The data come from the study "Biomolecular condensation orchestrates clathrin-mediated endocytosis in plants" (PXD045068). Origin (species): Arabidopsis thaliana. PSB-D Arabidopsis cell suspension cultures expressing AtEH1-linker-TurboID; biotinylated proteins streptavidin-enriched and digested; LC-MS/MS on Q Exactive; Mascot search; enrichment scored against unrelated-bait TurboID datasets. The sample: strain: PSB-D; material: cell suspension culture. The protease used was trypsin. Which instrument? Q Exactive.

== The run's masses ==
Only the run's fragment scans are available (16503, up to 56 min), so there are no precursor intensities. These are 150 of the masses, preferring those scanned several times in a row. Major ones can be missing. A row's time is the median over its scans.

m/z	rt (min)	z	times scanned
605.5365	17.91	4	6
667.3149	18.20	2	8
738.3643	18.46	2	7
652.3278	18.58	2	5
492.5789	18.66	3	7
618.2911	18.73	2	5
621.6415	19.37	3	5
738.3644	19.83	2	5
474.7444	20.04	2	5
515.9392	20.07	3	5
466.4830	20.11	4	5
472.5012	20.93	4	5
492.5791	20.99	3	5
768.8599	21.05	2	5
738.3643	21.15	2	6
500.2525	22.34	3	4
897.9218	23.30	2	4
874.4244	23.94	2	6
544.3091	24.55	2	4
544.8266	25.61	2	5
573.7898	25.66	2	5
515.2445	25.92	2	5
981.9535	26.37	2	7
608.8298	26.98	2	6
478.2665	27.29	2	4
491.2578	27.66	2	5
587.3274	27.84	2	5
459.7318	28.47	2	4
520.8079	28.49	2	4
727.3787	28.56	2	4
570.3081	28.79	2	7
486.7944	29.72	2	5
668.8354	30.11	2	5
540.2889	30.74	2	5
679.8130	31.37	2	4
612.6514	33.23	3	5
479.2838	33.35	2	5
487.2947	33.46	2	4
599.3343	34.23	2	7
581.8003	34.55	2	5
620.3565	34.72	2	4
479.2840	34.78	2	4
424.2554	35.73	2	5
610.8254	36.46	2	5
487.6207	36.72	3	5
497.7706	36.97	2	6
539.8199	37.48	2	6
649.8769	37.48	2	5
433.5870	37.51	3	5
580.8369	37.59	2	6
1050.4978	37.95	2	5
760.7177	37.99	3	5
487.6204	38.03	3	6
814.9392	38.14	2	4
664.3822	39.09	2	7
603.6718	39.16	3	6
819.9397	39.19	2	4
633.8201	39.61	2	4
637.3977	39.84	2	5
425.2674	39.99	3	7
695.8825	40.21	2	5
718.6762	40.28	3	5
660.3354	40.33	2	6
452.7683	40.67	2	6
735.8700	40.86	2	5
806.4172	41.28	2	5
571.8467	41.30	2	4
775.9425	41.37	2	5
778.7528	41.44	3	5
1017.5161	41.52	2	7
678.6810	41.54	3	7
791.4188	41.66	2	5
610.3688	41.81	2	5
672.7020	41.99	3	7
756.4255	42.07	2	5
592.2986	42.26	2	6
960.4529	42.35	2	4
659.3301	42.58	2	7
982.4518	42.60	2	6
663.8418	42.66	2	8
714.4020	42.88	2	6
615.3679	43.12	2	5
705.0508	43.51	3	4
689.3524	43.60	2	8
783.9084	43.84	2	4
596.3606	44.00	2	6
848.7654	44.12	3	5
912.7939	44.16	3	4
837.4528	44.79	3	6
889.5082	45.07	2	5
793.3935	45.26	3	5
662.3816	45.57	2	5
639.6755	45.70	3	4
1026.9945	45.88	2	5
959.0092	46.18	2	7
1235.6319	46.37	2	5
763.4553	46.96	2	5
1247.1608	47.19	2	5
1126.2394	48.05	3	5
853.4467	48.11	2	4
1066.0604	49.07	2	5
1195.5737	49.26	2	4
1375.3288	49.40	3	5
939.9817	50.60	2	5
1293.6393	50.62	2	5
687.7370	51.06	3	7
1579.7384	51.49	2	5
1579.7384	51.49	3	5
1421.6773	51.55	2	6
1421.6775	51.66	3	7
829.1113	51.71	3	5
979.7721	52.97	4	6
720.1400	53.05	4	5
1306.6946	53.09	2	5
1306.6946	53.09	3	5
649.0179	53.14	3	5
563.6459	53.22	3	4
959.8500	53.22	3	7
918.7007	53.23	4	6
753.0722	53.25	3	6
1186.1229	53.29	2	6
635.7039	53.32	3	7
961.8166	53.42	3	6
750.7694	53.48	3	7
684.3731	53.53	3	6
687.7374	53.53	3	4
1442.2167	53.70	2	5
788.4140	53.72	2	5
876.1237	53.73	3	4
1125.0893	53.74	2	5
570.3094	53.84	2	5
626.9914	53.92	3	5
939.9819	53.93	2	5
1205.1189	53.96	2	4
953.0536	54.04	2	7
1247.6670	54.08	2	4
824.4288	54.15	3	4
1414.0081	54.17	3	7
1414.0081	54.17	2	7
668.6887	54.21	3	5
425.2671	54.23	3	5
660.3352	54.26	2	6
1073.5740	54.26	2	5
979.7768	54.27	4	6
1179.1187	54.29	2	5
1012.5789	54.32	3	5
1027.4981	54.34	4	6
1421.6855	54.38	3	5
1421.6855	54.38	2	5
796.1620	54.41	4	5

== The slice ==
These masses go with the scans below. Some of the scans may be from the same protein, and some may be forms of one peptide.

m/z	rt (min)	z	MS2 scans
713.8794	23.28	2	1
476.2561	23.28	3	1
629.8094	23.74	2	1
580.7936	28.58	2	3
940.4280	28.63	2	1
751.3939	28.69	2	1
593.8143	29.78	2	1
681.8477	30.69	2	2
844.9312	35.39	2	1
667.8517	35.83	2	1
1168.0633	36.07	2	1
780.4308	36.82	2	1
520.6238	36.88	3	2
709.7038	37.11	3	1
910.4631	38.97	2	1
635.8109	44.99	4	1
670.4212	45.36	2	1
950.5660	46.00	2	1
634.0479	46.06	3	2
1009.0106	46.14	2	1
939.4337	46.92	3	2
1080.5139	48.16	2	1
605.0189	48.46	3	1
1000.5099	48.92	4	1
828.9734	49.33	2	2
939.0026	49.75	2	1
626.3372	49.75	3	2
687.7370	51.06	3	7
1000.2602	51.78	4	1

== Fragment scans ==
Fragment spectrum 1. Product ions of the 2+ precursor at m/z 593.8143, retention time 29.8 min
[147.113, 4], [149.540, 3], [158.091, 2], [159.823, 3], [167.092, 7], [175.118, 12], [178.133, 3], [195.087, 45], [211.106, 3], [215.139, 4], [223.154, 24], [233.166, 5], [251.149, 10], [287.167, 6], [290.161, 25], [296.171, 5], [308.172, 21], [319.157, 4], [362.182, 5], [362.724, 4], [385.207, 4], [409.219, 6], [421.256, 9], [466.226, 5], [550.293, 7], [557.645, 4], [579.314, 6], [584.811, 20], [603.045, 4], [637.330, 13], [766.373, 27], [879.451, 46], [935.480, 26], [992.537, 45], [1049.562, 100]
Likeliest peptide: HGLIEVESFR
Conf.: very strong, 99%
Source protein: Uncharacterized protein (C24_LOCUS17743, A0A5S9XSB1)
Peak annotations:
y1-NH3: 158.091
a2: 167.092
y1: 175.118
b2: 195.087
b3-H2O: 290.161
b3: 308.172
y3: 409.219
b4: 421.256
b5: 550.293
prec-H2O²⁺: 584.811
y5: 637.330
y6: 766.373
y7: 879.451
y8: 992.537
y9: 1049.562

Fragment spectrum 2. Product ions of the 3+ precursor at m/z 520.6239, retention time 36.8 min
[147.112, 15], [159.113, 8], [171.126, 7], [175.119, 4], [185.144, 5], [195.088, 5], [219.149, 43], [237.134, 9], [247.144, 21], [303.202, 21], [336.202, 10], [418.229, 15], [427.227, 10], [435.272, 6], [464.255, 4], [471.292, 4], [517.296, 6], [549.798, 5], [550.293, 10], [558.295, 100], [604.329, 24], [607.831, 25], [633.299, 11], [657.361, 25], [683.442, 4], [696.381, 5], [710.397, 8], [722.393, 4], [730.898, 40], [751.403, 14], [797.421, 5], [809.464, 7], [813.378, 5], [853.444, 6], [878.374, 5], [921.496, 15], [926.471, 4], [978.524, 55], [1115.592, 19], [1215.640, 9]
Likeliest peptide: VFVVHGGLFSVDGVK
Conf.: very strong, 99%
Source protein: Serine/threonine-protein phosphatase 5 (PAPP5, Q84XU2)
Peak annotations:
y1: 147.112
int. HG: 195.088
a2: 219.149
int. VH: 237.134
b2: 247.144
y3: 303.202
int. VVH: 336.202
y4: 418.229
y5: 517.296
y11²⁺: 558.295
y6: 604.329
y12²⁺: 607.831
y13²⁺: 657.361
b7: 696.381
y14²⁺: 730.898
y7: 751.403
b8: 809.464
y9: 921.496
y10: 978.524
y11: 1115.592

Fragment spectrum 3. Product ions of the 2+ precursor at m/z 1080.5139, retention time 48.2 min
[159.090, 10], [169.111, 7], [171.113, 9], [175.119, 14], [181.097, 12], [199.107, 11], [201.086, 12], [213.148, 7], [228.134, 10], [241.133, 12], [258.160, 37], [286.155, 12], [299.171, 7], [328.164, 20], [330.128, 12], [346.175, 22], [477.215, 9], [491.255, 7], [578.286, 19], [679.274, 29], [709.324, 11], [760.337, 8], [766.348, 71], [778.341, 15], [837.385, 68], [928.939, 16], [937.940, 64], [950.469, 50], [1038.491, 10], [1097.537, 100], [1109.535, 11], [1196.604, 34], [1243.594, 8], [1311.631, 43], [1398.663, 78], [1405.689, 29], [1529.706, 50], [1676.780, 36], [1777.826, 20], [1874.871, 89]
Likeliest peptide: WVPTFMSDVFLAGMSTSQR
Conf.: very strong, 99%
Source protein: Protein FAR-RED IMPAIRED RESPONSE 1 (FAR1, Q9SWG3)
Peak annotations:
W immonium: 159.090
int. PT-CO: 171.113
y1: 175.119
int. PT-H2O: 181.097
int. PT: 199.107
a2: 258.160
b2: 286.155
int. PTF-H2O: 328.164
int. PTF: 346.175
int. PTFM: 477.215
y4: 491.255
y5: 578.286
int. PTFMSD: 679.274
y6: 709.324
y7: 766.348
y8: 837.385
y17-H2O²⁺: 928.939
y17²⁺: 937.940
y9: 950.469
y10: 1097.537
y11: 1196.604
y12: 1311.631
y13: 1398.663
y14: 1529.706
y15: 1676.780
y16: 1777.826
y17: 1874.871

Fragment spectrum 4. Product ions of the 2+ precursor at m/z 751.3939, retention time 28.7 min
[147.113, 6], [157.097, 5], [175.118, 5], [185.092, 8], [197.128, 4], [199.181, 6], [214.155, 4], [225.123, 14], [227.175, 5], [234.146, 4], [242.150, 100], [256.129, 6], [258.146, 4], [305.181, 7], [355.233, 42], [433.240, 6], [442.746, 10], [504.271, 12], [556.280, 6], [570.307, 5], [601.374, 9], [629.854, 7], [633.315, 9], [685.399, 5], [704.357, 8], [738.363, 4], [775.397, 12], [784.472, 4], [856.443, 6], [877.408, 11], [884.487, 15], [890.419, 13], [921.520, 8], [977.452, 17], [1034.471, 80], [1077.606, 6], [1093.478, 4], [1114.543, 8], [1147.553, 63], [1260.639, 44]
Likeliest peptide: LQILGSDAAEAQASK
Conf.: very strong, 99%
Source protein: ABC transporter F family member 4 (ABCF4, Q9M1H3)
Peak annotations:
y1: 147.113
int. IL-CO: 199.181
a2: 214.155
b2-NH3: 225.123
int. IL: 227.175
y2: 234.146
b2: 242.150
int. LGS: 258.146
y3: 305.181
b3: 355.233
y4: 433.240
y5: 504.271
y6: 633.315
y7: 704.357
y8: 775.397
y9: 890.419
y10: 977.452
y11: 1034.471
y12: 1147.553
y13: 1260.639

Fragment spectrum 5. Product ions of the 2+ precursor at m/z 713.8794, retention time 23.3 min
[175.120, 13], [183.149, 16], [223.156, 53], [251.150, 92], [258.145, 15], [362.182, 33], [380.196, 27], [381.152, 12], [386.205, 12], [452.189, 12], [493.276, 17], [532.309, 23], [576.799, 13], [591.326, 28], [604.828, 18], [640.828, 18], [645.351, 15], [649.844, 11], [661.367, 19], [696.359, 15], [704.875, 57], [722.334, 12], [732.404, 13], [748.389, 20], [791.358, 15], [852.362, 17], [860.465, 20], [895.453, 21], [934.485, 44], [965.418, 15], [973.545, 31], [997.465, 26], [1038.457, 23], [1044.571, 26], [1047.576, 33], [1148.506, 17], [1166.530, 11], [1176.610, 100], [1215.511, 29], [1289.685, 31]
Likeliest peptide: HLEISVTDKEQK
Conf.: very strong, 99%
Source protein: ABC transporter F family member 4 (ABCF4, Q9M1H3)
Peak annotations:
a2: 223.156
b2: 251.150
y2-NH3: 258.145
b3-H2O: 362.182
b3: 380.196
y3-H2O: 386.205
b4: 493.276
y4: 532.309
b10²⁺: 576.799
b11²⁺: 640.828
y11²⁺: 645.351
b6-H2O: 661.367
prec-H2O²⁺: 704.875
y6: 748.389
b8: 895.453
y8: 934.485
y9: 1047.576
y10: 1176.610
y11: 1289.685

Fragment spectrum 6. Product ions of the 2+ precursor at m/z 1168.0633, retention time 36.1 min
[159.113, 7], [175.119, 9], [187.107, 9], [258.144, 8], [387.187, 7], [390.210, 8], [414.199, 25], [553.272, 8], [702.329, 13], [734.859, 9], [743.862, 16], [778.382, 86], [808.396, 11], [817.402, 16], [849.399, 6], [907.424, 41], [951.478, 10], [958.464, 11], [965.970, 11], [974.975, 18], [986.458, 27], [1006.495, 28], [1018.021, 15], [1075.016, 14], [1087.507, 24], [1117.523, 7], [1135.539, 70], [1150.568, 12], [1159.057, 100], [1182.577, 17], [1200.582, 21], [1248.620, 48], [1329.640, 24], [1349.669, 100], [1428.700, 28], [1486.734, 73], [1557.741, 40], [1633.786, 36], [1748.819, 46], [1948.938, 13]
Likeliest peptide: SVAESIDFHTIEVEPQYSGAR
Conf.: very strong, 99%
Source protein: a variant or close relative of Serine/threonine-protein phosphatase 5 (PAPP5, Q84XU2)
Peak annotations:
a2: 159.113
y1: 175.119
b2: 187.107
b3: 258.144
b4: 387.187
y4: 390.210
y5: 553.272
b7: 702.329
y13-H2O²⁺: 734.859
y13²⁺: 743.862
y7: 778.382
y14-H2O²⁺: 808.396
y14²⁺: 817.402
b8: 849.399
y8: 907.424
a9: 958.464
y17-H2O²⁺: 965.970
y17²⁺: 974.975
b9: 986.458
y9: 1006.495
y19²⁺: 1075.016
b10: 1087.507
y10-H2O: 1117.523
y10: 1135.539
prec-H2O²⁺: 1159.057
b11-H2O: 1182.577
b11: 1200.582
y11: 1248.620
b12: 1329.640
y12: 1349.669
b13: 1428.700
y13: 1486.734
b14: 1557.741
y14: 1633.786
y15: 1748.819
y17: 1948.938

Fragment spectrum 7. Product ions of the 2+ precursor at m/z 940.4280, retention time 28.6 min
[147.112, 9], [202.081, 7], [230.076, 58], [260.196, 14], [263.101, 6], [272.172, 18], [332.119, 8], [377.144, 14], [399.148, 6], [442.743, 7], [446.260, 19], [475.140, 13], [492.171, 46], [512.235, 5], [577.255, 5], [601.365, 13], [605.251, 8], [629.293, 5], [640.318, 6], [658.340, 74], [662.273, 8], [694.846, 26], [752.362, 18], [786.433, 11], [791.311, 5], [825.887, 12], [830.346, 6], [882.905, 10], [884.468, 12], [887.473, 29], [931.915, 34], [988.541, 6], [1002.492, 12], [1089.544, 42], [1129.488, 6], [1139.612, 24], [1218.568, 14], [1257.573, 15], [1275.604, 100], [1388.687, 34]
Likeliest peptide: DNFDLGESDTKPDGELK
Conf.: very strong, 99%
Source protein: DUF4057 domain-containing protein (AN1_LOCUS3563, A0A654EFG8)
Peak annotations:
y1: 147.112
a2: 202.081
b2: 230.076
y2: 260.196
int. FD: 263.101
b3: 377.144
int. PDGE: 399.148
y4: 446.260
b4-NH3: 475.140
b4: 492.171
int. PDGEL: 512.235
b5: 605.251
y12-H2O²⁺: 629.293
y6-H2O: 640.318
y6: 658.340
b6: 662.273
y13²⁺: 694.846
y14²⁺: 752.362
y7: 786.433
b7: 791.311
y15²⁺: 825.887
y16²⁺: 882.905
y8: 887.473
prec-NH3²⁺: 931.915
y9: 1002.492
y10: 1089.544
y11: 1218.568
y12-H2O: 1257.573
y12: 1275.604
y13: 1388.687

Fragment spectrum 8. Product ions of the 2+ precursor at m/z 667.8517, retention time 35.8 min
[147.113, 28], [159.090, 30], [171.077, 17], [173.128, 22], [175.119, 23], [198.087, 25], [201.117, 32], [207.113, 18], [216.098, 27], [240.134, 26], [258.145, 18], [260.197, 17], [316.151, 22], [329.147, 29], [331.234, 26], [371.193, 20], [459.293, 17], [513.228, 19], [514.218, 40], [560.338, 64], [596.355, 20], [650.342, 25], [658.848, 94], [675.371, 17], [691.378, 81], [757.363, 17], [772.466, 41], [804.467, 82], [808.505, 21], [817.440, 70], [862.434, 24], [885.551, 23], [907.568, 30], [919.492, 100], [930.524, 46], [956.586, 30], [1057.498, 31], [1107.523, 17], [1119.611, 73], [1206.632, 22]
Likeliest peptide: QSSLDLMTQALK
Conf.: very strong, 99%
Source protein: Transcription factor 25 (At2g46900, A0A178VSX5)
Peak annotations:
y1: 147.113
b2-H2O: 198.087
b2: 216.098
y2: 260.197
int. SLD: 316.151
y3: 331.234
y4: 459.293
b5-H2O: 513.228
b5-NH3: 514.218
y5: 560.338
prec-H2O²⁺: 658.848
y6: 691.378
y7: 804.467
y8: 919.492
b10-H2O: 1057.498
y10: 1119.611
y11: 1206.632

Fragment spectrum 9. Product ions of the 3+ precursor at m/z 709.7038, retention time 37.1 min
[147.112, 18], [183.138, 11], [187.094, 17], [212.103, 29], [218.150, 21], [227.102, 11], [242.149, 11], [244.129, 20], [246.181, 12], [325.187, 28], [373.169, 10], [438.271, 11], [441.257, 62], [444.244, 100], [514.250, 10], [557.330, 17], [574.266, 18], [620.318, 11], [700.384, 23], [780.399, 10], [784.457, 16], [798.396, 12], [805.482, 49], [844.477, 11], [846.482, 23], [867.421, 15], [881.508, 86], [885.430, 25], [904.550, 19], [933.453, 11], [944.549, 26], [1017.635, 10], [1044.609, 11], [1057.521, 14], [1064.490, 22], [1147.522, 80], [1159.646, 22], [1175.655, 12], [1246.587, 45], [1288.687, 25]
Likeliest peptide: KPIDETGGSFDVPNIIPEAK
Conf.: strong, 90%
Source protein: Uncharacterized protein (C24_LOCUS17743, A0A5S9XSB1)
Peak annotations:
y1: 147.112
int. PN: 212.103
y2: 218.150
int. PE: 227.102
int. PNI: 325.187
int. PNII: 438.271
y8²⁺: 441.257
y4: 444.244
y5: 557.330
b11²⁺: 574.266
y7: 784.457
b8: 798.396
b9-H2O: 867.421
y8: 881.508
b9: 885.430
b11: 1147.522
b12: 1246.587

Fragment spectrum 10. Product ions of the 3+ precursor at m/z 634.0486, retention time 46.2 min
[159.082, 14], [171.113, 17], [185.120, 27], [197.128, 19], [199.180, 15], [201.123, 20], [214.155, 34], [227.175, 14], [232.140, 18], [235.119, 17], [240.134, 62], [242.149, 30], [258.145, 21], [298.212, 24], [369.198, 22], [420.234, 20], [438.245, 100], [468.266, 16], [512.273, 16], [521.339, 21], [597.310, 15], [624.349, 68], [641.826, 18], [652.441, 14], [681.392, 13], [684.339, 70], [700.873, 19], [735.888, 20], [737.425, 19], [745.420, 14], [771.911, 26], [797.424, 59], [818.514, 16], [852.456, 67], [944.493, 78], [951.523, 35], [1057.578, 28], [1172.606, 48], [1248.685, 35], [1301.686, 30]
Likeliest peptide: QILLALPSLVDISVPHGK
Conf.: strong, 90%
Source protein: Serine/threonine-protein phosphatase 5 (PAPP5, Q84XU2)
Peak annotations:
a2: 214.155
b2: 242.149
int. LLA: 298.212
y4-H2O: 420.234
y4: 438.245
int. PSLVD: 512.273
b5-H2O: 521.339
y6: 624.349
b6: 652.441
y13²⁺: 681.392
y7: 737.425
b8-H2O: 818.514
y8: 852.456
y9: 951.523
y12: 1248.685
Likely interfering peptide: GTVVAAVQDLFISEVHGR, charge 3, m/z 633.34; its peaks: y2 232.140, b3 258.145, y3 369.198, y4 468.266, y5 597.310, y6 684.339, y7 797.424, y8 944.493, y9 1057.578, y10 1172.606

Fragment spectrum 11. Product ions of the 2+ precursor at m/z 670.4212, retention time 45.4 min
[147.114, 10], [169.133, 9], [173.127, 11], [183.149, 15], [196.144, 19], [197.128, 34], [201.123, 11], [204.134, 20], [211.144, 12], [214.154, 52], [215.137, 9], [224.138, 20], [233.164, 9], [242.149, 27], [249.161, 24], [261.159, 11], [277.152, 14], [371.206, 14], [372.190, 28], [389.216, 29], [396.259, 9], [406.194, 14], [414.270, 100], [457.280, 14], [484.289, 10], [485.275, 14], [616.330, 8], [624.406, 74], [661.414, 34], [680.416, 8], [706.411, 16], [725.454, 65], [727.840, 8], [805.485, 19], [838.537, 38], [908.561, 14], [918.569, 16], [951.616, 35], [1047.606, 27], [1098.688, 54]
Likeliest peptide: QLFLLTPLPLGK
Conf.: very strong, 99%
Source protein: Uncharacterized protein (C24_LOCUS17743, A0A5S9XSB1)
Peak annotations:
y1: 147.114
int. PL-CO: 183.149
int. LT-H2O: 197.128
y2: 204.134
int. PL: 211.144
a2: 214.154
int. LT: 215.137
b2-H2O: 224.138
int. LF-CO: 233.164
b2: 242.149
int. LF: 261.159
b3-H2O: 371.206
b3-NH3: 372.190
b3: 389.216
y4-H2O: 396.259
y4: 414.270
b4-H2O: 484.289
b4-NH3: 485.275
y6: 624.406
prec-H2O²⁺: 661.414
y7: 725.454
y8: 838.537
b8-H2O: 908.561
y9: 951.616
y10: 1098.688

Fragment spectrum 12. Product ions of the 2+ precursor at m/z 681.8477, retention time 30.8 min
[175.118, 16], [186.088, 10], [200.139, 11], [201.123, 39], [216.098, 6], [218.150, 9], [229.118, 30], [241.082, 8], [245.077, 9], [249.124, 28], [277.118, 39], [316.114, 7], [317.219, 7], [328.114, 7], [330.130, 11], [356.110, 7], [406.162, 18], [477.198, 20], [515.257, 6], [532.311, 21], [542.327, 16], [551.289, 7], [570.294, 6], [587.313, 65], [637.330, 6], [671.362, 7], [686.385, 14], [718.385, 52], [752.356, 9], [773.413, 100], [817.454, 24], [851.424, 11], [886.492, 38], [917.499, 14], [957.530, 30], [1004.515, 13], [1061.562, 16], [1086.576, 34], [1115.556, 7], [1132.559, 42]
Likeliest peptide: FEEAISVPVSER
Conf.: very strong, 99%
Source protein: Serine/threonine-protein phosphatase 5 (PAPP5, Q84XU2)
Peak annotations:
y1: 175.118
int. IS: 201.123
a2: 249.124
b2: 277.118
int. EEA: 330.130
b3: 406.162
b4: 477.198
y5-NH3: 570.294
y5: 587.313
y6: 686.385
y7: 773.413
y8: 886.492
y9: 957.530
y10: 1086.576
Likely interfering peptide: GQDPIVDGELYR, charge 2, m/z 681.34; its peaks: b2 186.088, y5 637.330, y6 752.356, y7 851.424, y9 1061.562

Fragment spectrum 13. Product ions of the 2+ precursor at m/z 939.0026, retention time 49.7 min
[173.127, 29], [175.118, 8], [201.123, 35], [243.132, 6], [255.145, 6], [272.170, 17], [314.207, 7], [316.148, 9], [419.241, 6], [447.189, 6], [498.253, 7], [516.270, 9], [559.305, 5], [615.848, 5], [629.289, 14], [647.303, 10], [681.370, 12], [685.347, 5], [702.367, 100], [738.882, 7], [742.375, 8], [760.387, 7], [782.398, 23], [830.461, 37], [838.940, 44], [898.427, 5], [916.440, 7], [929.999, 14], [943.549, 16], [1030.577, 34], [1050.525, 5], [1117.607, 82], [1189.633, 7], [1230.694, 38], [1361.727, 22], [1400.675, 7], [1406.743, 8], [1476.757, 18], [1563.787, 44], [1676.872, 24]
Likeliest peptide: TVLSDMLSSLKPWFPR
Conf.: very strong, 99%
Source protein: Uncharacterized protein (C24_LOCUS17743, A0A5S9XSB1)
Peak annotations:
a2: 173.127
y1: 175.118
b2: 201.123
y2-NH3: 255.145
y2: 272.170
b3: 314.207
int. LSD: 316.148
y3: 419.241
int. LSDM: 447.189
b5-H2O: 498.253
y9²⁺: 559.305
y10²⁺: 615.848
b6-H2O: 629.289
b6: 647.303
y11²⁺: 681.370
y5-NH3: 685.347
y5: 702.367
y12²⁺: 738.882
b7-H2O: 742.375
b7: 760.387
y13²⁺: 782.398
y6: 830.461
y14²⁺: 838.940
b9-H2O: 916.440
prec-H2O²⁺: 929.999
y7: 943.549
y8: 1030.577
y9: 1117.607
y10: 1230.694
y11: 1361.727
y12: 1476.757
y13: 1563.787
y14: 1676.872

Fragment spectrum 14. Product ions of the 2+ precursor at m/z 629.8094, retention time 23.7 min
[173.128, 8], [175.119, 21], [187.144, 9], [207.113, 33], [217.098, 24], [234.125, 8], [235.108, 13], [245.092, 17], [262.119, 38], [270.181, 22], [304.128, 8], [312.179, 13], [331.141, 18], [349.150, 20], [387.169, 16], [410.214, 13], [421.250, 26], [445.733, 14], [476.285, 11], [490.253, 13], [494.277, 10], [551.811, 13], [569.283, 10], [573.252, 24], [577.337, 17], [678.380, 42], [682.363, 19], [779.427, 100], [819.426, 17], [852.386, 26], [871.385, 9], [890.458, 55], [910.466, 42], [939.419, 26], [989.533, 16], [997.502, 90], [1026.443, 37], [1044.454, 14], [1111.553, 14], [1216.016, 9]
Likeliest peptide: FNSMTTTTTVR
Conf.: very strong, 99%
Source protein: Uncharacterized protein (C24_LOCUS17743, A0A5S9XSB1)
Peak annotations:
y1: 175.119
a2: 234.125
b2-NH3: 245.092
b2: 262.119
b3-H2O: 331.141
b3: 349.150
y4: 476.285
y9-H2O²⁺: 490.253
y5: 577.337
y6: 678.380
y7: 779.427
y8: 910.466
y9: 997.502
y10: 1111.553

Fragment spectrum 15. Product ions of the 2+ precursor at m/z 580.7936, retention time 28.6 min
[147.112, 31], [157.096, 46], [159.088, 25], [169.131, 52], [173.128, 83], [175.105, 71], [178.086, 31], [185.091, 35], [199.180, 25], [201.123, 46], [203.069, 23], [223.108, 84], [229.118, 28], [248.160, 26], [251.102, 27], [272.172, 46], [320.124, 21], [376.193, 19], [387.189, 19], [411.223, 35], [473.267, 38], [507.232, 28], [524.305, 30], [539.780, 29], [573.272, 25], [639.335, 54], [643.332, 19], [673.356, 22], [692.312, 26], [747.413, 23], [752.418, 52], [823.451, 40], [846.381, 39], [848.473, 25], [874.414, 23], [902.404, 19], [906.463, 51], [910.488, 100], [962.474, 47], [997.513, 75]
Likeliest peptide: YSSAIDLYTK
Conf.: very strong, 99%
Source protein: Serine/threonine-protein phosphatase 5 (PAPP5, Q84XU2)
Peak annotations:
y1: 147.112
a2: 223.108
y2: 248.160
b2: 251.102
b3-H2O: 320.124
int. SAID: 387.189
y3: 411.223
y4: 524.305
y5: 639.335
y6: 752.418
y7: 823.451
y8: 910.488
y9: 997.513

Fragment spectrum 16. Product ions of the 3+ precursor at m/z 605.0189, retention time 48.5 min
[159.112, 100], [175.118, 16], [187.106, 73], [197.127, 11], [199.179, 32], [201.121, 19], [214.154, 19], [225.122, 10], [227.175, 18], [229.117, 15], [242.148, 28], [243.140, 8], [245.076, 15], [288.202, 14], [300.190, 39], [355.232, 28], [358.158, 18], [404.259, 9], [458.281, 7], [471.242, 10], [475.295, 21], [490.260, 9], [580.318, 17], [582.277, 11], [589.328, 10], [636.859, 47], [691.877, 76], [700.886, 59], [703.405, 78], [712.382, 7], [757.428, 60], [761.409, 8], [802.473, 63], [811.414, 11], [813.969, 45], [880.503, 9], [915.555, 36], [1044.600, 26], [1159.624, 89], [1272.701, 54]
Likeliest peptide: SVLLQIDELVVEATKR
Conf.: very strong, 99%
Source protein: Uncharacterized protein (C24_LOCUS17743, A0A5S9XSB1)
Peak annotations:
a2: 159.112
y1: 175.118
b2: 187.106
int. LL-CO: 199.179
int. ID-CO: 201.121
int. LQ-CO: 214.154
int. LL: 227.175
int. ID: 229.117
int. LQ: 242.148
int. DE: 245.076
b3: 300.190
int. LLQ: 355.232
int. IDE: 358.158
y3: 404.259
y8²⁺: 458.281
int. IDEL: 471.242
y4: 475.295
y10²⁺: 580.318
y11²⁺: 636.859
y12-H2O²⁺: 691.877
y12²⁺: 700.886
y6: 703.405
y13²⁺: 757.428
y7: 802.473
y14²⁺: 813.969
y8: 915.555
y9: 1044.600
y10: 1159.624
y11: 1272.701

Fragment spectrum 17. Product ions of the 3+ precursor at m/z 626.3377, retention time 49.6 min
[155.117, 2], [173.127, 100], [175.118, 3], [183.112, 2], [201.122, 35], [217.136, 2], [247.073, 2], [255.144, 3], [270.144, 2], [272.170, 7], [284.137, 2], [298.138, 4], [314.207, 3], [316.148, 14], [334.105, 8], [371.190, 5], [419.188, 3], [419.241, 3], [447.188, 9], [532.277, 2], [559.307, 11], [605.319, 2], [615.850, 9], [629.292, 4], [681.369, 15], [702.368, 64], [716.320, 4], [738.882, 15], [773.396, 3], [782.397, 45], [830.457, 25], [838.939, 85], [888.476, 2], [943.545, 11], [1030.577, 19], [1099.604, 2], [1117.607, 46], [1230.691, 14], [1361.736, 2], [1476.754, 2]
Same neutral mass as scan 13, at another charge and at about the same time. The peaks in common include that scan's y10, y10²⁺, y11, y11²⁺, y12, y12²⁺, y13²⁺ and y14²⁺.
Likeliest peptide: TVLSDMLSSLKPWFPR
Conf.: very strong, 99%
Source protein: Uncharacterized protein (C24_LOCUS17743, A0A5S9XSB1)
Peak annotations:
a2: 173.127
y1: 175.118
b2-H2O: 183.112
b2: 201.122
int. DM: 247.073
y2-NH3: 255.144
y2: 272.170
int. PW: 284.137
int. LSD-H2O: 298.138
b3: 314.207
int. LSD: 316.148
int. SDM: 334.105
y3: 419.241
int. LSDM: 447.188
y9²⁺: 559.307
y4: 605.319
y10²⁺: 615.850
b6-H2O: 629.292
y11²⁺: 681.369
y5: 702.368
y12²⁺: 738.882
y13-H2O²⁺: 773.396
y13²⁺: 782.397
y6: 830.457
y14²⁺: 838.939
y15²⁺: 888.476
y7: 943.545
y8: 1030.577
y9-H2O: 1099.604
y9: 1117.607
y10: 1230.691
y11: 1361.736
y12: 1476.754

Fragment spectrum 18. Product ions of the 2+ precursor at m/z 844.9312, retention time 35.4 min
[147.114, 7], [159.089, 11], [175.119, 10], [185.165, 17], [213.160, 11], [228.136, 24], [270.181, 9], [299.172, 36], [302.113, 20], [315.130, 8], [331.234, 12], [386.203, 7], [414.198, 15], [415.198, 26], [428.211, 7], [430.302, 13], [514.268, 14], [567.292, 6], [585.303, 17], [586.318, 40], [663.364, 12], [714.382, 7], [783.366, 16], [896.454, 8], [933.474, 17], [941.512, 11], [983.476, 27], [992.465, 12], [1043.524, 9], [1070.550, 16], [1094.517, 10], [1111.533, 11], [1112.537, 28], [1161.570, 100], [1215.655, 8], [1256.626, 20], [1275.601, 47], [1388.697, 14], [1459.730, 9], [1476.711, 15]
Likeliest peptide: VIGYWENIQPENVK
Conf.: very strong, 99%
Source protein: Metal ion-binding protein (At3g62010, F4IX22)
Peak annotations:
y1: 147.114
W immonium: 159.089
a2: 185.165
b2: 213.160
b3: 270.181
y5: 586.318
y6: 714.382
y8: 941.512
y9: 1070.550
y10: 1256.626
y12: 1476.711

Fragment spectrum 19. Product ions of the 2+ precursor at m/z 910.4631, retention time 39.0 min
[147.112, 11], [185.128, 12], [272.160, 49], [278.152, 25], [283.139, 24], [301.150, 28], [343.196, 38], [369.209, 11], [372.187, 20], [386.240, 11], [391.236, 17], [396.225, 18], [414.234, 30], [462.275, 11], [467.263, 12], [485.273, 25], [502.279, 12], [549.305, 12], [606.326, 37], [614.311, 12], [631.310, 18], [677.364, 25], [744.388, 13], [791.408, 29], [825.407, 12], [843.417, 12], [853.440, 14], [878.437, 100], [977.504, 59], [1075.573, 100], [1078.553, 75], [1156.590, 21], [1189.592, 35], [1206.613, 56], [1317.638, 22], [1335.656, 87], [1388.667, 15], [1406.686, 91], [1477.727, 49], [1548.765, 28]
Likeliest peptide: SAIAAAEQTVSNAGSAIMK
Conf.: very strong, 99%
Source protein: Uncharacterized protein AT4g17720 (dl4895c, O23612)
Peak annotations:
y1: 147.112
int. AI: 185.128
b3: 272.160
y2: 278.152
int. VSN-H2O: 283.139
int. VSN: 301.150
b4: 343.196
int. VSNA: 372.187
a5: 386.240
y3: 391.236
b5-H2O: 396.225
b5: 414.234
y4: 462.275
b6-H2O: 467.263
b6: 485.273
y5: 549.305
y6: 606.326
b7: 614.311
y7: 677.364
y8: 791.408
b9-H2O: 825.407
b9: 843.417
y9: 878.437
y10: 977.504
y11: 1078.553
y12-NH3: 1189.592
y12: 1206.613
y13-H2O: 1317.638
y13: 1335.656
y14-H2O: 1388.667
y14: 1406.686
y15: 1477.727
y16: 1548.765

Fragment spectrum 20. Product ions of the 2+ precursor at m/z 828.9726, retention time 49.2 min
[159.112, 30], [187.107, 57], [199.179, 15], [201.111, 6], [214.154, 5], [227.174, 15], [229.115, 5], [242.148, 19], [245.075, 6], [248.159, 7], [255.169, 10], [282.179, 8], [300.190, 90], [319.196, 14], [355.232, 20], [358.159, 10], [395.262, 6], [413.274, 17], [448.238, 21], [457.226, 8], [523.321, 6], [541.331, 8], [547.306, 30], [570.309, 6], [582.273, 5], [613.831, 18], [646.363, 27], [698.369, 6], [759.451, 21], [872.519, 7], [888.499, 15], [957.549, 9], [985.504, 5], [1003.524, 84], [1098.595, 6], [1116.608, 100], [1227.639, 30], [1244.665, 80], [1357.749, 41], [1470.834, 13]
Relative to scan 16, this peptide measures about 156.10 Da lighter. The peaks in common include that scan's b2 and b3. Shifted by that mass: that scan's y3 to 248.159 (y2 here), y4 to 319.196 (y3 here), y6 to 547.306 (y5 here), y8 to 759.451 (y7 here), y9 to 888.499 (y8 here).
Likeliest peptide: SVLLQIDELVVEATK
Conf.: very strong, 99%
Source protein: Uncharacterized protein (C24_LOCUS17743, A0A5S9XSB1)
Peak annotations:
a2: 159.112
b2: 187.107
int. LL-CO: 199.179
int. LQ-CO: 214.154
int. LL: 227.174
int. ID: 229.115
int. LQ: 242.148
int. DE: 245.075
y2: 248.159
b3-H2O: 282.179
b3: 300.190
y3: 319.196
int. LLQ: 355.232
int. IDE: 358.159
b4-H2O: 395.262
b4: 413.274
y4: 448.238
int. DELV: 457.226
b5-H2O: 523.321
b5: 541.331
y5: 547.306
y11-H2O²⁺: 613.831
y7: 759.451
y8: 888.499
y9: 1003.524
y10-H2O: 1098.595
y10: 1116.608
y11-NH3: 1227.639
y11: 1244.665
y12: 1357.749
y13: 1470.834

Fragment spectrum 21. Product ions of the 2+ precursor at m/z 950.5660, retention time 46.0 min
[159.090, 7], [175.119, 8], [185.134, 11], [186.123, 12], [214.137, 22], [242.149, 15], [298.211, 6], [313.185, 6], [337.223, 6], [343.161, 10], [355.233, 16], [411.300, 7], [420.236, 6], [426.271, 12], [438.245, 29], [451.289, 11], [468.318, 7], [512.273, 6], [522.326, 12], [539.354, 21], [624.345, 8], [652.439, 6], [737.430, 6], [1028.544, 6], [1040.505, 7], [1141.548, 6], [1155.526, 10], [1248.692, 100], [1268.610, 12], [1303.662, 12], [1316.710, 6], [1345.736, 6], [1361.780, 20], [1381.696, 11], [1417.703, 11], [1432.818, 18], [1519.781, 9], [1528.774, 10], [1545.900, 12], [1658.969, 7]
The same neutral mass as scan 10, in a different charge state and at about the same time. The peaks in common include that scan's b2, b6, y4, y6, y7 and y12.
Likeliest peptide: QILLALPSLVDISVPHGK
Conf.: strong, 90%
Source protein: Serine/threonine-protein phosphatase 5 (PAPP5, Q84XU2)
Peak annotations:
y2-H2O: 186.123
b2: 242.149
int. LLA: 298.211
b3-H2O: 337.223
b3: 355.233
y4-H2O: 420.236
y4: 438.245
b4-NH3: 451.289
b4: 468.318
int. PSLVD: 512.273
b5-NH3: 522.326
b5: 539.354
y6: 624.345
b6: 652.439
y7: 737.430
y12: 1248.692
y13: 1361.780
y14: 1432.818
y15: 1545.900
y16: 1658.969

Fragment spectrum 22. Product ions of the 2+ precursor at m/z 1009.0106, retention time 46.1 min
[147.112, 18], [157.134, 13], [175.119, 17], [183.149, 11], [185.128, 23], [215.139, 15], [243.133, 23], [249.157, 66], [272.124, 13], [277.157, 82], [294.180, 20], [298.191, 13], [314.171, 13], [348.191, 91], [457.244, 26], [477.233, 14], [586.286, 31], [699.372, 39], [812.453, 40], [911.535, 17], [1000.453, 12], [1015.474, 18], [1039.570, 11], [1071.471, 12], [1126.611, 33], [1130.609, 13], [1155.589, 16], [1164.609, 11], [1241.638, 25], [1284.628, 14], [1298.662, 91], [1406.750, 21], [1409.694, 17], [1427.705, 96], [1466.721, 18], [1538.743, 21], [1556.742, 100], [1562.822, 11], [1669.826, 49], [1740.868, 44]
Likeliest peptide: YLALEEGDSQVLLEYFK
Conf.: very strong, 99%
Source protein: Protein FAR-RED IMPAIRED RESPONSE 1 (FAR1, Q9SWG3)
Peak annotations:
y1: 147.112
int. LA-CO: 157.134
int. LA: 185.128
int. LE-CO: 215.139
int. LE: 243.133
a2: 249.157
b2: 277.157
y2: 294.180
int. ALE: 314.171
b3: 348.191
y3: 457.244
y4: 586.286
y5: 699.372
y6: 812.453
y8: 1039.570
y9: 1126.611
y10: 1241.638
y11: 1298.662
y12-H2O: 1409.694
y12: 1427.705
y13-H2O: 1538.743
y13: 1556.742
y14: 1669.826
y15: 1740.868

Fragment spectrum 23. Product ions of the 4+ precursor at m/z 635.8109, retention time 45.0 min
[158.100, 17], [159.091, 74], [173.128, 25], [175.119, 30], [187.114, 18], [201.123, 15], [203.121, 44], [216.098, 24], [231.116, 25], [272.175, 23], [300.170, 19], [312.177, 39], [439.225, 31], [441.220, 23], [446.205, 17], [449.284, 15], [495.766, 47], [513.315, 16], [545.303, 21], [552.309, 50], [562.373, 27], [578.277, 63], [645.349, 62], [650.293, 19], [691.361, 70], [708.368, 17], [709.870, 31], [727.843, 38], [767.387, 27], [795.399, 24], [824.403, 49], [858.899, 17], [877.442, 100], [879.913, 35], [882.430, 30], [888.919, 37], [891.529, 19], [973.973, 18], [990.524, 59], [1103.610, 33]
Likeliest peptide: MVSQFGLENDEWLLWLHEHR at M+1
Conf.: very strong, 99%
Source protein: Protein FAR-RED IMPAIRED RESPONSE 1 (FAR1, Q9SWG3)
Peak annotations:
W immonium: 159.091
y1: 175.119
a2: 203.121
int. SQ: 216.098
b2: 231.116
int. WL-CO: 272.175
int. WL: 300.170
y2: 312.177
y6²⁺: 439.225
y3: 441.220
b4: 446.205
y7²⁺: 495.766
y8²⁺: 552.309
y4: 578.277
y9²⁺: 645.349
b6: 650.293
y5: 691.361
y10²⁺: 709.870
y11²⁺: 767.387
y12²⁺: 824.403
y6: 877.442
y13-H2O²⁺: 879.913
y13²⁺: 888.919
y15²⁺: 973.973
y7: 990.524
y8: 1103.610

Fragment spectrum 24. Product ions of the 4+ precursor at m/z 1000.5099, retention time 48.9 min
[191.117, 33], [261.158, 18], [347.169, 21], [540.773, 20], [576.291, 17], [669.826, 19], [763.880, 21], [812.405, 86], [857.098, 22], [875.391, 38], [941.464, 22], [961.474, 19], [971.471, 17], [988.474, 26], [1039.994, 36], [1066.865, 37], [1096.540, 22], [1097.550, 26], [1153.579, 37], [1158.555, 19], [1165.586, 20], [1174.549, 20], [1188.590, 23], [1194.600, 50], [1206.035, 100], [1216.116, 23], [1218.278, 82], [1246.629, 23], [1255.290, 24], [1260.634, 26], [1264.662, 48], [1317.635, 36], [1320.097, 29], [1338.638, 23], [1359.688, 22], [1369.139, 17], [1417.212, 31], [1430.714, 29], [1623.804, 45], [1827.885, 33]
Likeliest peptide: AFQAAQAIHDLN(+0.98)GVASVLIHNPYHIESLITMADYFK
Conf.: strong, 85%
Source protein: Transcription factor 25 (At2g46900, A0A178VSX5)
Peak annotations:
a2: 191.117
b3: 347.169
b13²⁺: 669.826
b24³⁺: 857.098
y7: 875.391
y16²⁺: 971.471
y8: 988.474
y17²⁺: 1039.994
y28³⁺: 1066.865
y18²⁺: 1096.540
y10: 1188.590
y32³⁺: 1194.600
y33³⁺: 1218.278
y11: 1317.635
b13: 1338.638
y24²⁺: 1359.688
y25²⁺: 1417.212
y12: 1430.714
y15: 1827.885

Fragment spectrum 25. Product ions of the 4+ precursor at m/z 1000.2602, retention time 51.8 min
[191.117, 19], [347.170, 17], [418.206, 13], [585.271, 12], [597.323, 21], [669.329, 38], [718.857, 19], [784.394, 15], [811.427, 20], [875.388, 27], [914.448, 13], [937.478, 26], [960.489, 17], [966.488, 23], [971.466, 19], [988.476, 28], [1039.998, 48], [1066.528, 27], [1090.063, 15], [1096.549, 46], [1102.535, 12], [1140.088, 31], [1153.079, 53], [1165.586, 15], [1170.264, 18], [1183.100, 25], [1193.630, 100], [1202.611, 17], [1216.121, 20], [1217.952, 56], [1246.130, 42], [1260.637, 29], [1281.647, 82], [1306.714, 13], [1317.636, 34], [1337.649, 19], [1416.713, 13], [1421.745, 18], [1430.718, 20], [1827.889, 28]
Compared with scan 24, the neutral mass is about 1.00 Da lighter. Shared peaks include that scan's y7, y8, y11, y12, y15, y16²⁺, y17²⁺ and y18²⁺. Shifted by that mass, divided by the ion's charge: scan 24's b13 to 1337.649, b13²⁺ to 669.329, y25²⁺ to 1416.713, y28³⁺ to 1066.528, y33³⁺ to 1217.952.
Likeliest peptide: AFQAAQAIHDLNGVASVLIHNPYHIESLITMADYFK
Conf.: very strong, 99%
Source protein: Transcription factor 25 (At2g46900, A0A178VSX5)
Peak annotations:
a2: 191.117
b3: 347.170
b4: 418.206
b13²⁺: 669.329
b14²⁺: 718.857
y13²⁺: 784.394
y7: 875.388
y15²⁺: 914.448
b26³⁺: 937.478
b27³⁺: 966.488
y16²⁺: 971.466
y8: 988.476
y17²⁺: 1039.998
y28³⁺: 1066.528
y18²⁺: 1096.549
y19²⁺: 1153.079
y20²⁺: 1202.611
b23²⁺: 1216.121
y33³⁺: 1217.952
y21²⁺: 1246.130
y34³⁺: 1260.637
y22²⁺: 1281.647
y11: 1317.636
b13: 1337.649
y25²⁺: 1416.713
y12: 1430.718
y15: 1827.889

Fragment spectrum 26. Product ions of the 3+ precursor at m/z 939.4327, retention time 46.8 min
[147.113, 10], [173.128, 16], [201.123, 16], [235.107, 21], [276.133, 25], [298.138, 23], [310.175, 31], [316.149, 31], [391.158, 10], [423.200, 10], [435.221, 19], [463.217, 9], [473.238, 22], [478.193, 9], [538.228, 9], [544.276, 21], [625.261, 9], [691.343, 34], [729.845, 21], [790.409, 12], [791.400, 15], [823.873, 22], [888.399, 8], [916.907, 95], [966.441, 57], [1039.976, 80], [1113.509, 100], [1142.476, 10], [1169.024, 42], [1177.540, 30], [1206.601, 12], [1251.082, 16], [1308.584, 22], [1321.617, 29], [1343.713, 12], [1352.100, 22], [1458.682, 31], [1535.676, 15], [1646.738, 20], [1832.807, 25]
Likeliest peptide: LSDFQFFVGEGMHDDSTLVFAYYK
Conf.: very strong, 99%
Source protein: Translationally-controlled tumor protein 1 (TCTP1, P31265)
Peak annotations:
y1: 147.113
a2: 173.128
b2: 201.123
int. AY: 235.107
int. FQ: 276.133
b3-H2O: 298.138
y2: 310.175
b3: 316.149
int. DFQ: 391.158
int. FQF: 423.200
a4: 435.221
b4: 463.217
y3: 473.238
int. SDFQ: 478.193
int. DFQF: 538.228
y4: 544.276
y5: 691.343
y12²⁺: 729.845
y6: 790.409
y14²⁺: 823.873
y15²⁺: 888.399
y16²⁺: 916.907
y17²⁺: 966.441
y18²⁺: 1039.976
y19²⁺: 1113.509
y20-NH3²⁺: 1169.024
y20²⁺: 1177.540
y10: 1206.601
y21²⁺: 1251.082
y22²⁺: 1308.584
y11: 1321.617
y23²⁺: 1352.100
y12: 1458.682
y14: 1646.738
y16: 1832.807

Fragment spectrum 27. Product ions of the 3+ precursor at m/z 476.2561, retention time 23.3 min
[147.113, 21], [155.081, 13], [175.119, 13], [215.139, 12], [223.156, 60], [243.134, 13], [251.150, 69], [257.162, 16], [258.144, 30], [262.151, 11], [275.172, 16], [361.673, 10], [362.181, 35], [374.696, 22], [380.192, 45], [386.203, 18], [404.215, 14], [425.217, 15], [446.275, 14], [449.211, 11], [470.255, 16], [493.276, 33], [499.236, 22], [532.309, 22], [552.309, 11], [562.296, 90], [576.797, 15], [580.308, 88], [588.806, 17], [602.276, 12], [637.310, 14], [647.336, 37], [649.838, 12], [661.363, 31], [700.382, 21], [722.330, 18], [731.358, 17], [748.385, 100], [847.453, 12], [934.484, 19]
Same neutral mass as scan 5, at another charge and at about the same time. The peaks in common include scan 5's b2, b3, b4, b10²⁺, y4, y6 and y8.
Likeliest peptide: HLEISVTDKEQK
Conf.: very strong, 99%
Source protein: ABC transporter F family member 4 (ABCF4, Q9M1H3)
Peak annotations:
y1: 147.113
int. LE-CO: 215.139
a2: 223.156
int. LE: 243.134
b2: 251.150
y2-H2O: 257.162
y2-NH3: 258.144
y2: 275.172
b3-H2O: 362.181
y6²⁺: 374.696
b3: 380.192
y3-H2O: 386.203
y3: 404.215
prec-H2O³⁺: 470.255
b4: 493.276
y4: 532.309
b5-H2O: 562.296
b10²⁺: 576.797
b5: 580.308
y10²⁺: 588.806
y5: 647.336
b6-H2O: 661.363
y6-NH3: 731.358
y6: 748.385
y7: 847.453
y8: 934.484

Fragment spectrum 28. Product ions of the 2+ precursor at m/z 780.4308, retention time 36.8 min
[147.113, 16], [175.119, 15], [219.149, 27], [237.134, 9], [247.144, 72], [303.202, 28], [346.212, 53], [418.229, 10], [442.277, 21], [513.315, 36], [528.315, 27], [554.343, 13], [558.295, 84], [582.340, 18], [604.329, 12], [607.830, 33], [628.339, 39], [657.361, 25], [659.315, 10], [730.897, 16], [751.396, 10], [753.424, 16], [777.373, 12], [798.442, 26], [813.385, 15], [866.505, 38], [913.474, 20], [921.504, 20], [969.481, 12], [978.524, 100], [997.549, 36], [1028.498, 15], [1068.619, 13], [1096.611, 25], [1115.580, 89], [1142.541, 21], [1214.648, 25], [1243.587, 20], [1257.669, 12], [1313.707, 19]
Same neutral mass as scan 2, in a different charge state and at about the same time. The peaks in common include scan 2's y7, y9, y10, y11, y11²⁺, y12²⁺, y13²⁺ and y14²⁺.
Likeliest peptide: VFVVHGGLFSVDGVK
Conf.: very strong, 99%
Source protein: Serine/threonine-protein phosphatase 5 (PAPP5, Q84XU2)
Peak annotations:
y1: 147.113
a2: 219.149
int. VH: 237.134
b2: 247.144
y3: 303.202
b3: 346.212
y4: 418.229
a5: 554.343
y11²⁺: 558.295
b5: 582.340
y6: 604.329
y12²⁺: 607.830
y13²⁺: 657.361
y14²⁺: 730.897
y7: 751.396
y9: 921.504
y10: 978.524
y11: 1115.580
y12: 1214.648
b12: 1257.669
Likely interfering peptide: ISGERPIIMVTNDDGIDAPGLR, charge 3, m/z 780.40; its peaks: y1 175.119, y4 442.277, y5 513.315, y6 628.339, b7 753.424, y8 798.442, b8 866.505, y9 913.474, b9 997.549, y10 1028.498, b10 1096.611, y11 1142.541, y12 1243.587

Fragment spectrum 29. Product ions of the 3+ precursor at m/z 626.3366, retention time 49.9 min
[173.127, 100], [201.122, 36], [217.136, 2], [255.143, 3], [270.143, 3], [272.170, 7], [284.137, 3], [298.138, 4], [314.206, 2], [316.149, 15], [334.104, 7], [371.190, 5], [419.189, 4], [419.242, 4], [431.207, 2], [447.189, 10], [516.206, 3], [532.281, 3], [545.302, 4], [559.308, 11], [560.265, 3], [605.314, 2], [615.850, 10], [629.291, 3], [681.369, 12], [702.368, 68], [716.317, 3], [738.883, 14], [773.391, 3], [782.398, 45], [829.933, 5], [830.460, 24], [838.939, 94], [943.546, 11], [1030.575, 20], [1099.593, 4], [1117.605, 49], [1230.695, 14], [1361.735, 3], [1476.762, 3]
The same neutral mass as scan 13, in a different charge state and at about the same time. The peaks in common include that scan's y10, y10²⁺, y11, y11²⁺, y12, y12²⁺, y13²⁺ and y14²⁺.
Likeliest peptide: TVLSDMLSSLKPWFPR
Conf.: very strong, 99%
Source protein: Uncharacterized protein (C24_LOCUS17743, A0A5S9XSB1)
Peak annotations:
a2: 173.127
b2: 201.122
y2-NH3: 255.143
y2: 272.170
int. PW: 284.137
int. LSD-H2O: 298.138
b3: 314.206
int. LSD: 316.149
int. SDM: 334.104
y3: 419.242
int. PWF: 431.207
int. LSDM: 447.189
y9²⁺: 559.308
y4: 605.314
y10²⁺: 615.850
b6-H2O: 629.291
y11²⁺: 681.369
y5: 702.368
y12²⁺: 738.883
y13-H2O²⁺: 773.391
y13²⁺: 782.398
y14-H2O²⁺: 829.933
y6: 830.460
y14²⁺: 838.939
y7: 943.546
y8: 1030.575
y9-H2O: 1099.593
y9: 1117.605
y10: 1230.695
y11: 1361.735
y12: 1476.762

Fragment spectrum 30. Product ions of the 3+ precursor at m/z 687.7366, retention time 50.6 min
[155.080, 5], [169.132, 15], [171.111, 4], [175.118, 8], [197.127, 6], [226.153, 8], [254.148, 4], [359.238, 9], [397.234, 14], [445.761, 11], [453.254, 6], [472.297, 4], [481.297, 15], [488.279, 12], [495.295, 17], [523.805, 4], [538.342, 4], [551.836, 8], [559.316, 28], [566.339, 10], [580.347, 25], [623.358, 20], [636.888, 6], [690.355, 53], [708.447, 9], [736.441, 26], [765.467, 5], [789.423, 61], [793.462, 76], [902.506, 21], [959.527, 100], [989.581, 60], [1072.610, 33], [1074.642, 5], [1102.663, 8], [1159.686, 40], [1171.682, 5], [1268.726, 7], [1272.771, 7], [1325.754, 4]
Likeliest peptide: none found

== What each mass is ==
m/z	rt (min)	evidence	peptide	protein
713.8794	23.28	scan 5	HLEISVTDKEQK	ABCF4
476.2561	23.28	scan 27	HLEISVTDKEQK	ABCF4
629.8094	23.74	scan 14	FNSMTTTTTVR	Uncharacterized protein (A0A5S9XSB1)
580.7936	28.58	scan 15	YSSAIDLYTK	PAPP5
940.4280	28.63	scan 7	DNFDLGESDTKPDGELK	DUF4057 domain-containing protein (A0A654EFG8)
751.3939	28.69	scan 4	LQILGSDAAEAQASK	ABCF4
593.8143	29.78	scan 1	HGLIEVESFR	Uncharacterized protein (A0A5S9XSB1)
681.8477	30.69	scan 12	FEEAISVPVSER	PAPP5
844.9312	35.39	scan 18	VIGYWENIQPENVK	Metal ion-binding protein (F4IX22)
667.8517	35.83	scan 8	QSSLDLMTQALK	Transcription factor 25 (A0A178VSX5)
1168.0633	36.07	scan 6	SVAESIDFHTIEVEPQYSGAR	a variant or close relative of PAPP5
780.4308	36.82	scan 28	VFVVHGGLFSVDGVK	PAPP5
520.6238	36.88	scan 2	VFVVHGGLFSVDGVK	PAPP5
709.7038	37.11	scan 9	KPIDETGGSFDVPNIIPEAK	Uncharacterized protein (A0A5S9XSB1)
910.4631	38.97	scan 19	SAIAAAEQTVSNAGSAIMK	Uncharacterized protein AT4g17720 (O23612)
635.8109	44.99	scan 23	MVSQFGLENDEWLLWLHEHR at M+1	FAR1
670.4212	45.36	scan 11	QLFLLTPLPLGK	Uncharacterized protein (A0A5S9XSB1)
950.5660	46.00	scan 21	QILLALPSLVDISVPHGK	PAPP5
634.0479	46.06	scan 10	QILLALPSLVDISVPHGK	PAPP5
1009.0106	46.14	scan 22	YLALEEGDSQVLLEYFK	FAR1
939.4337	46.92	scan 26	LSDFQFFVGEGMHDDSTLVFAYYK	TCTP1
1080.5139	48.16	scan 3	WVPTFMSDVFLAGMSTSQR	FAR1
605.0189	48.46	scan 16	SVLLQIDELVVEATKR	Uncharacterized protein (A0A5S9XSB1)
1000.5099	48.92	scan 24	AFQAAQAIHDLN(+0.98)GVASVLIHNPYHIESLITMADYFK	Transcription factor 25 (A0A178VSX5)
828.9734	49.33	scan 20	SVLLQIDELVVEATK	Uncharacterized protein (A0A5S9XSB1)
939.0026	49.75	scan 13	TVLSDMLSSLKPWFPR	Uncharacterized protein (A0A5S9XSB1)
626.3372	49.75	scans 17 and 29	TVLSDMLSSLKPWFPR	Uncharacterized protein (A0A5S9XSB1)
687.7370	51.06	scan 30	not assigned	-
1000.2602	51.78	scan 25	AFQAAQAIHDLNGVASVLIHNPYHIESLITMADYFK	Transcription factor 25 (A0A178VSX5)

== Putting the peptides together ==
- Scans 1, 9, 11, 13, 14, 16, 17, 20 and 29: 7 peptides of Uncharacterized protein (C24_LOCUS17743, A0A5S9XSB1). These scans cover residues 45-60, 66-91, 154-165, 341-360 and 414-424 of its 449 residues.
- Scans 2, 6, 10, 12, 15, 21 and 28: 5 peptides of Serine/threonine-protein phosphatase 5 (PAPP5, Q84XU2) or of its close relatives.
- Scans 3, 22 and 23: 3 peptides of Protein FAR-RED IMPAIRED RESPONSE 1 (FAR1, Q9SWG3). These scans cover residues 218-234, 408-427 and 430-448 of its 827 residues.
- Scans 4, 5 and 27: 2 peptides of ABC transporter F family member 4 (ABCF4, Q9M1H3). These scans cover residues 100-111 and 287-301 of its 723 residues.
- Scans 8, 24 and 25: 2 peptides of Transcription factor 25 (At2g46900, A0A178VSX5). These scans cover residues 240-275 and 425-436 of its 627 residues.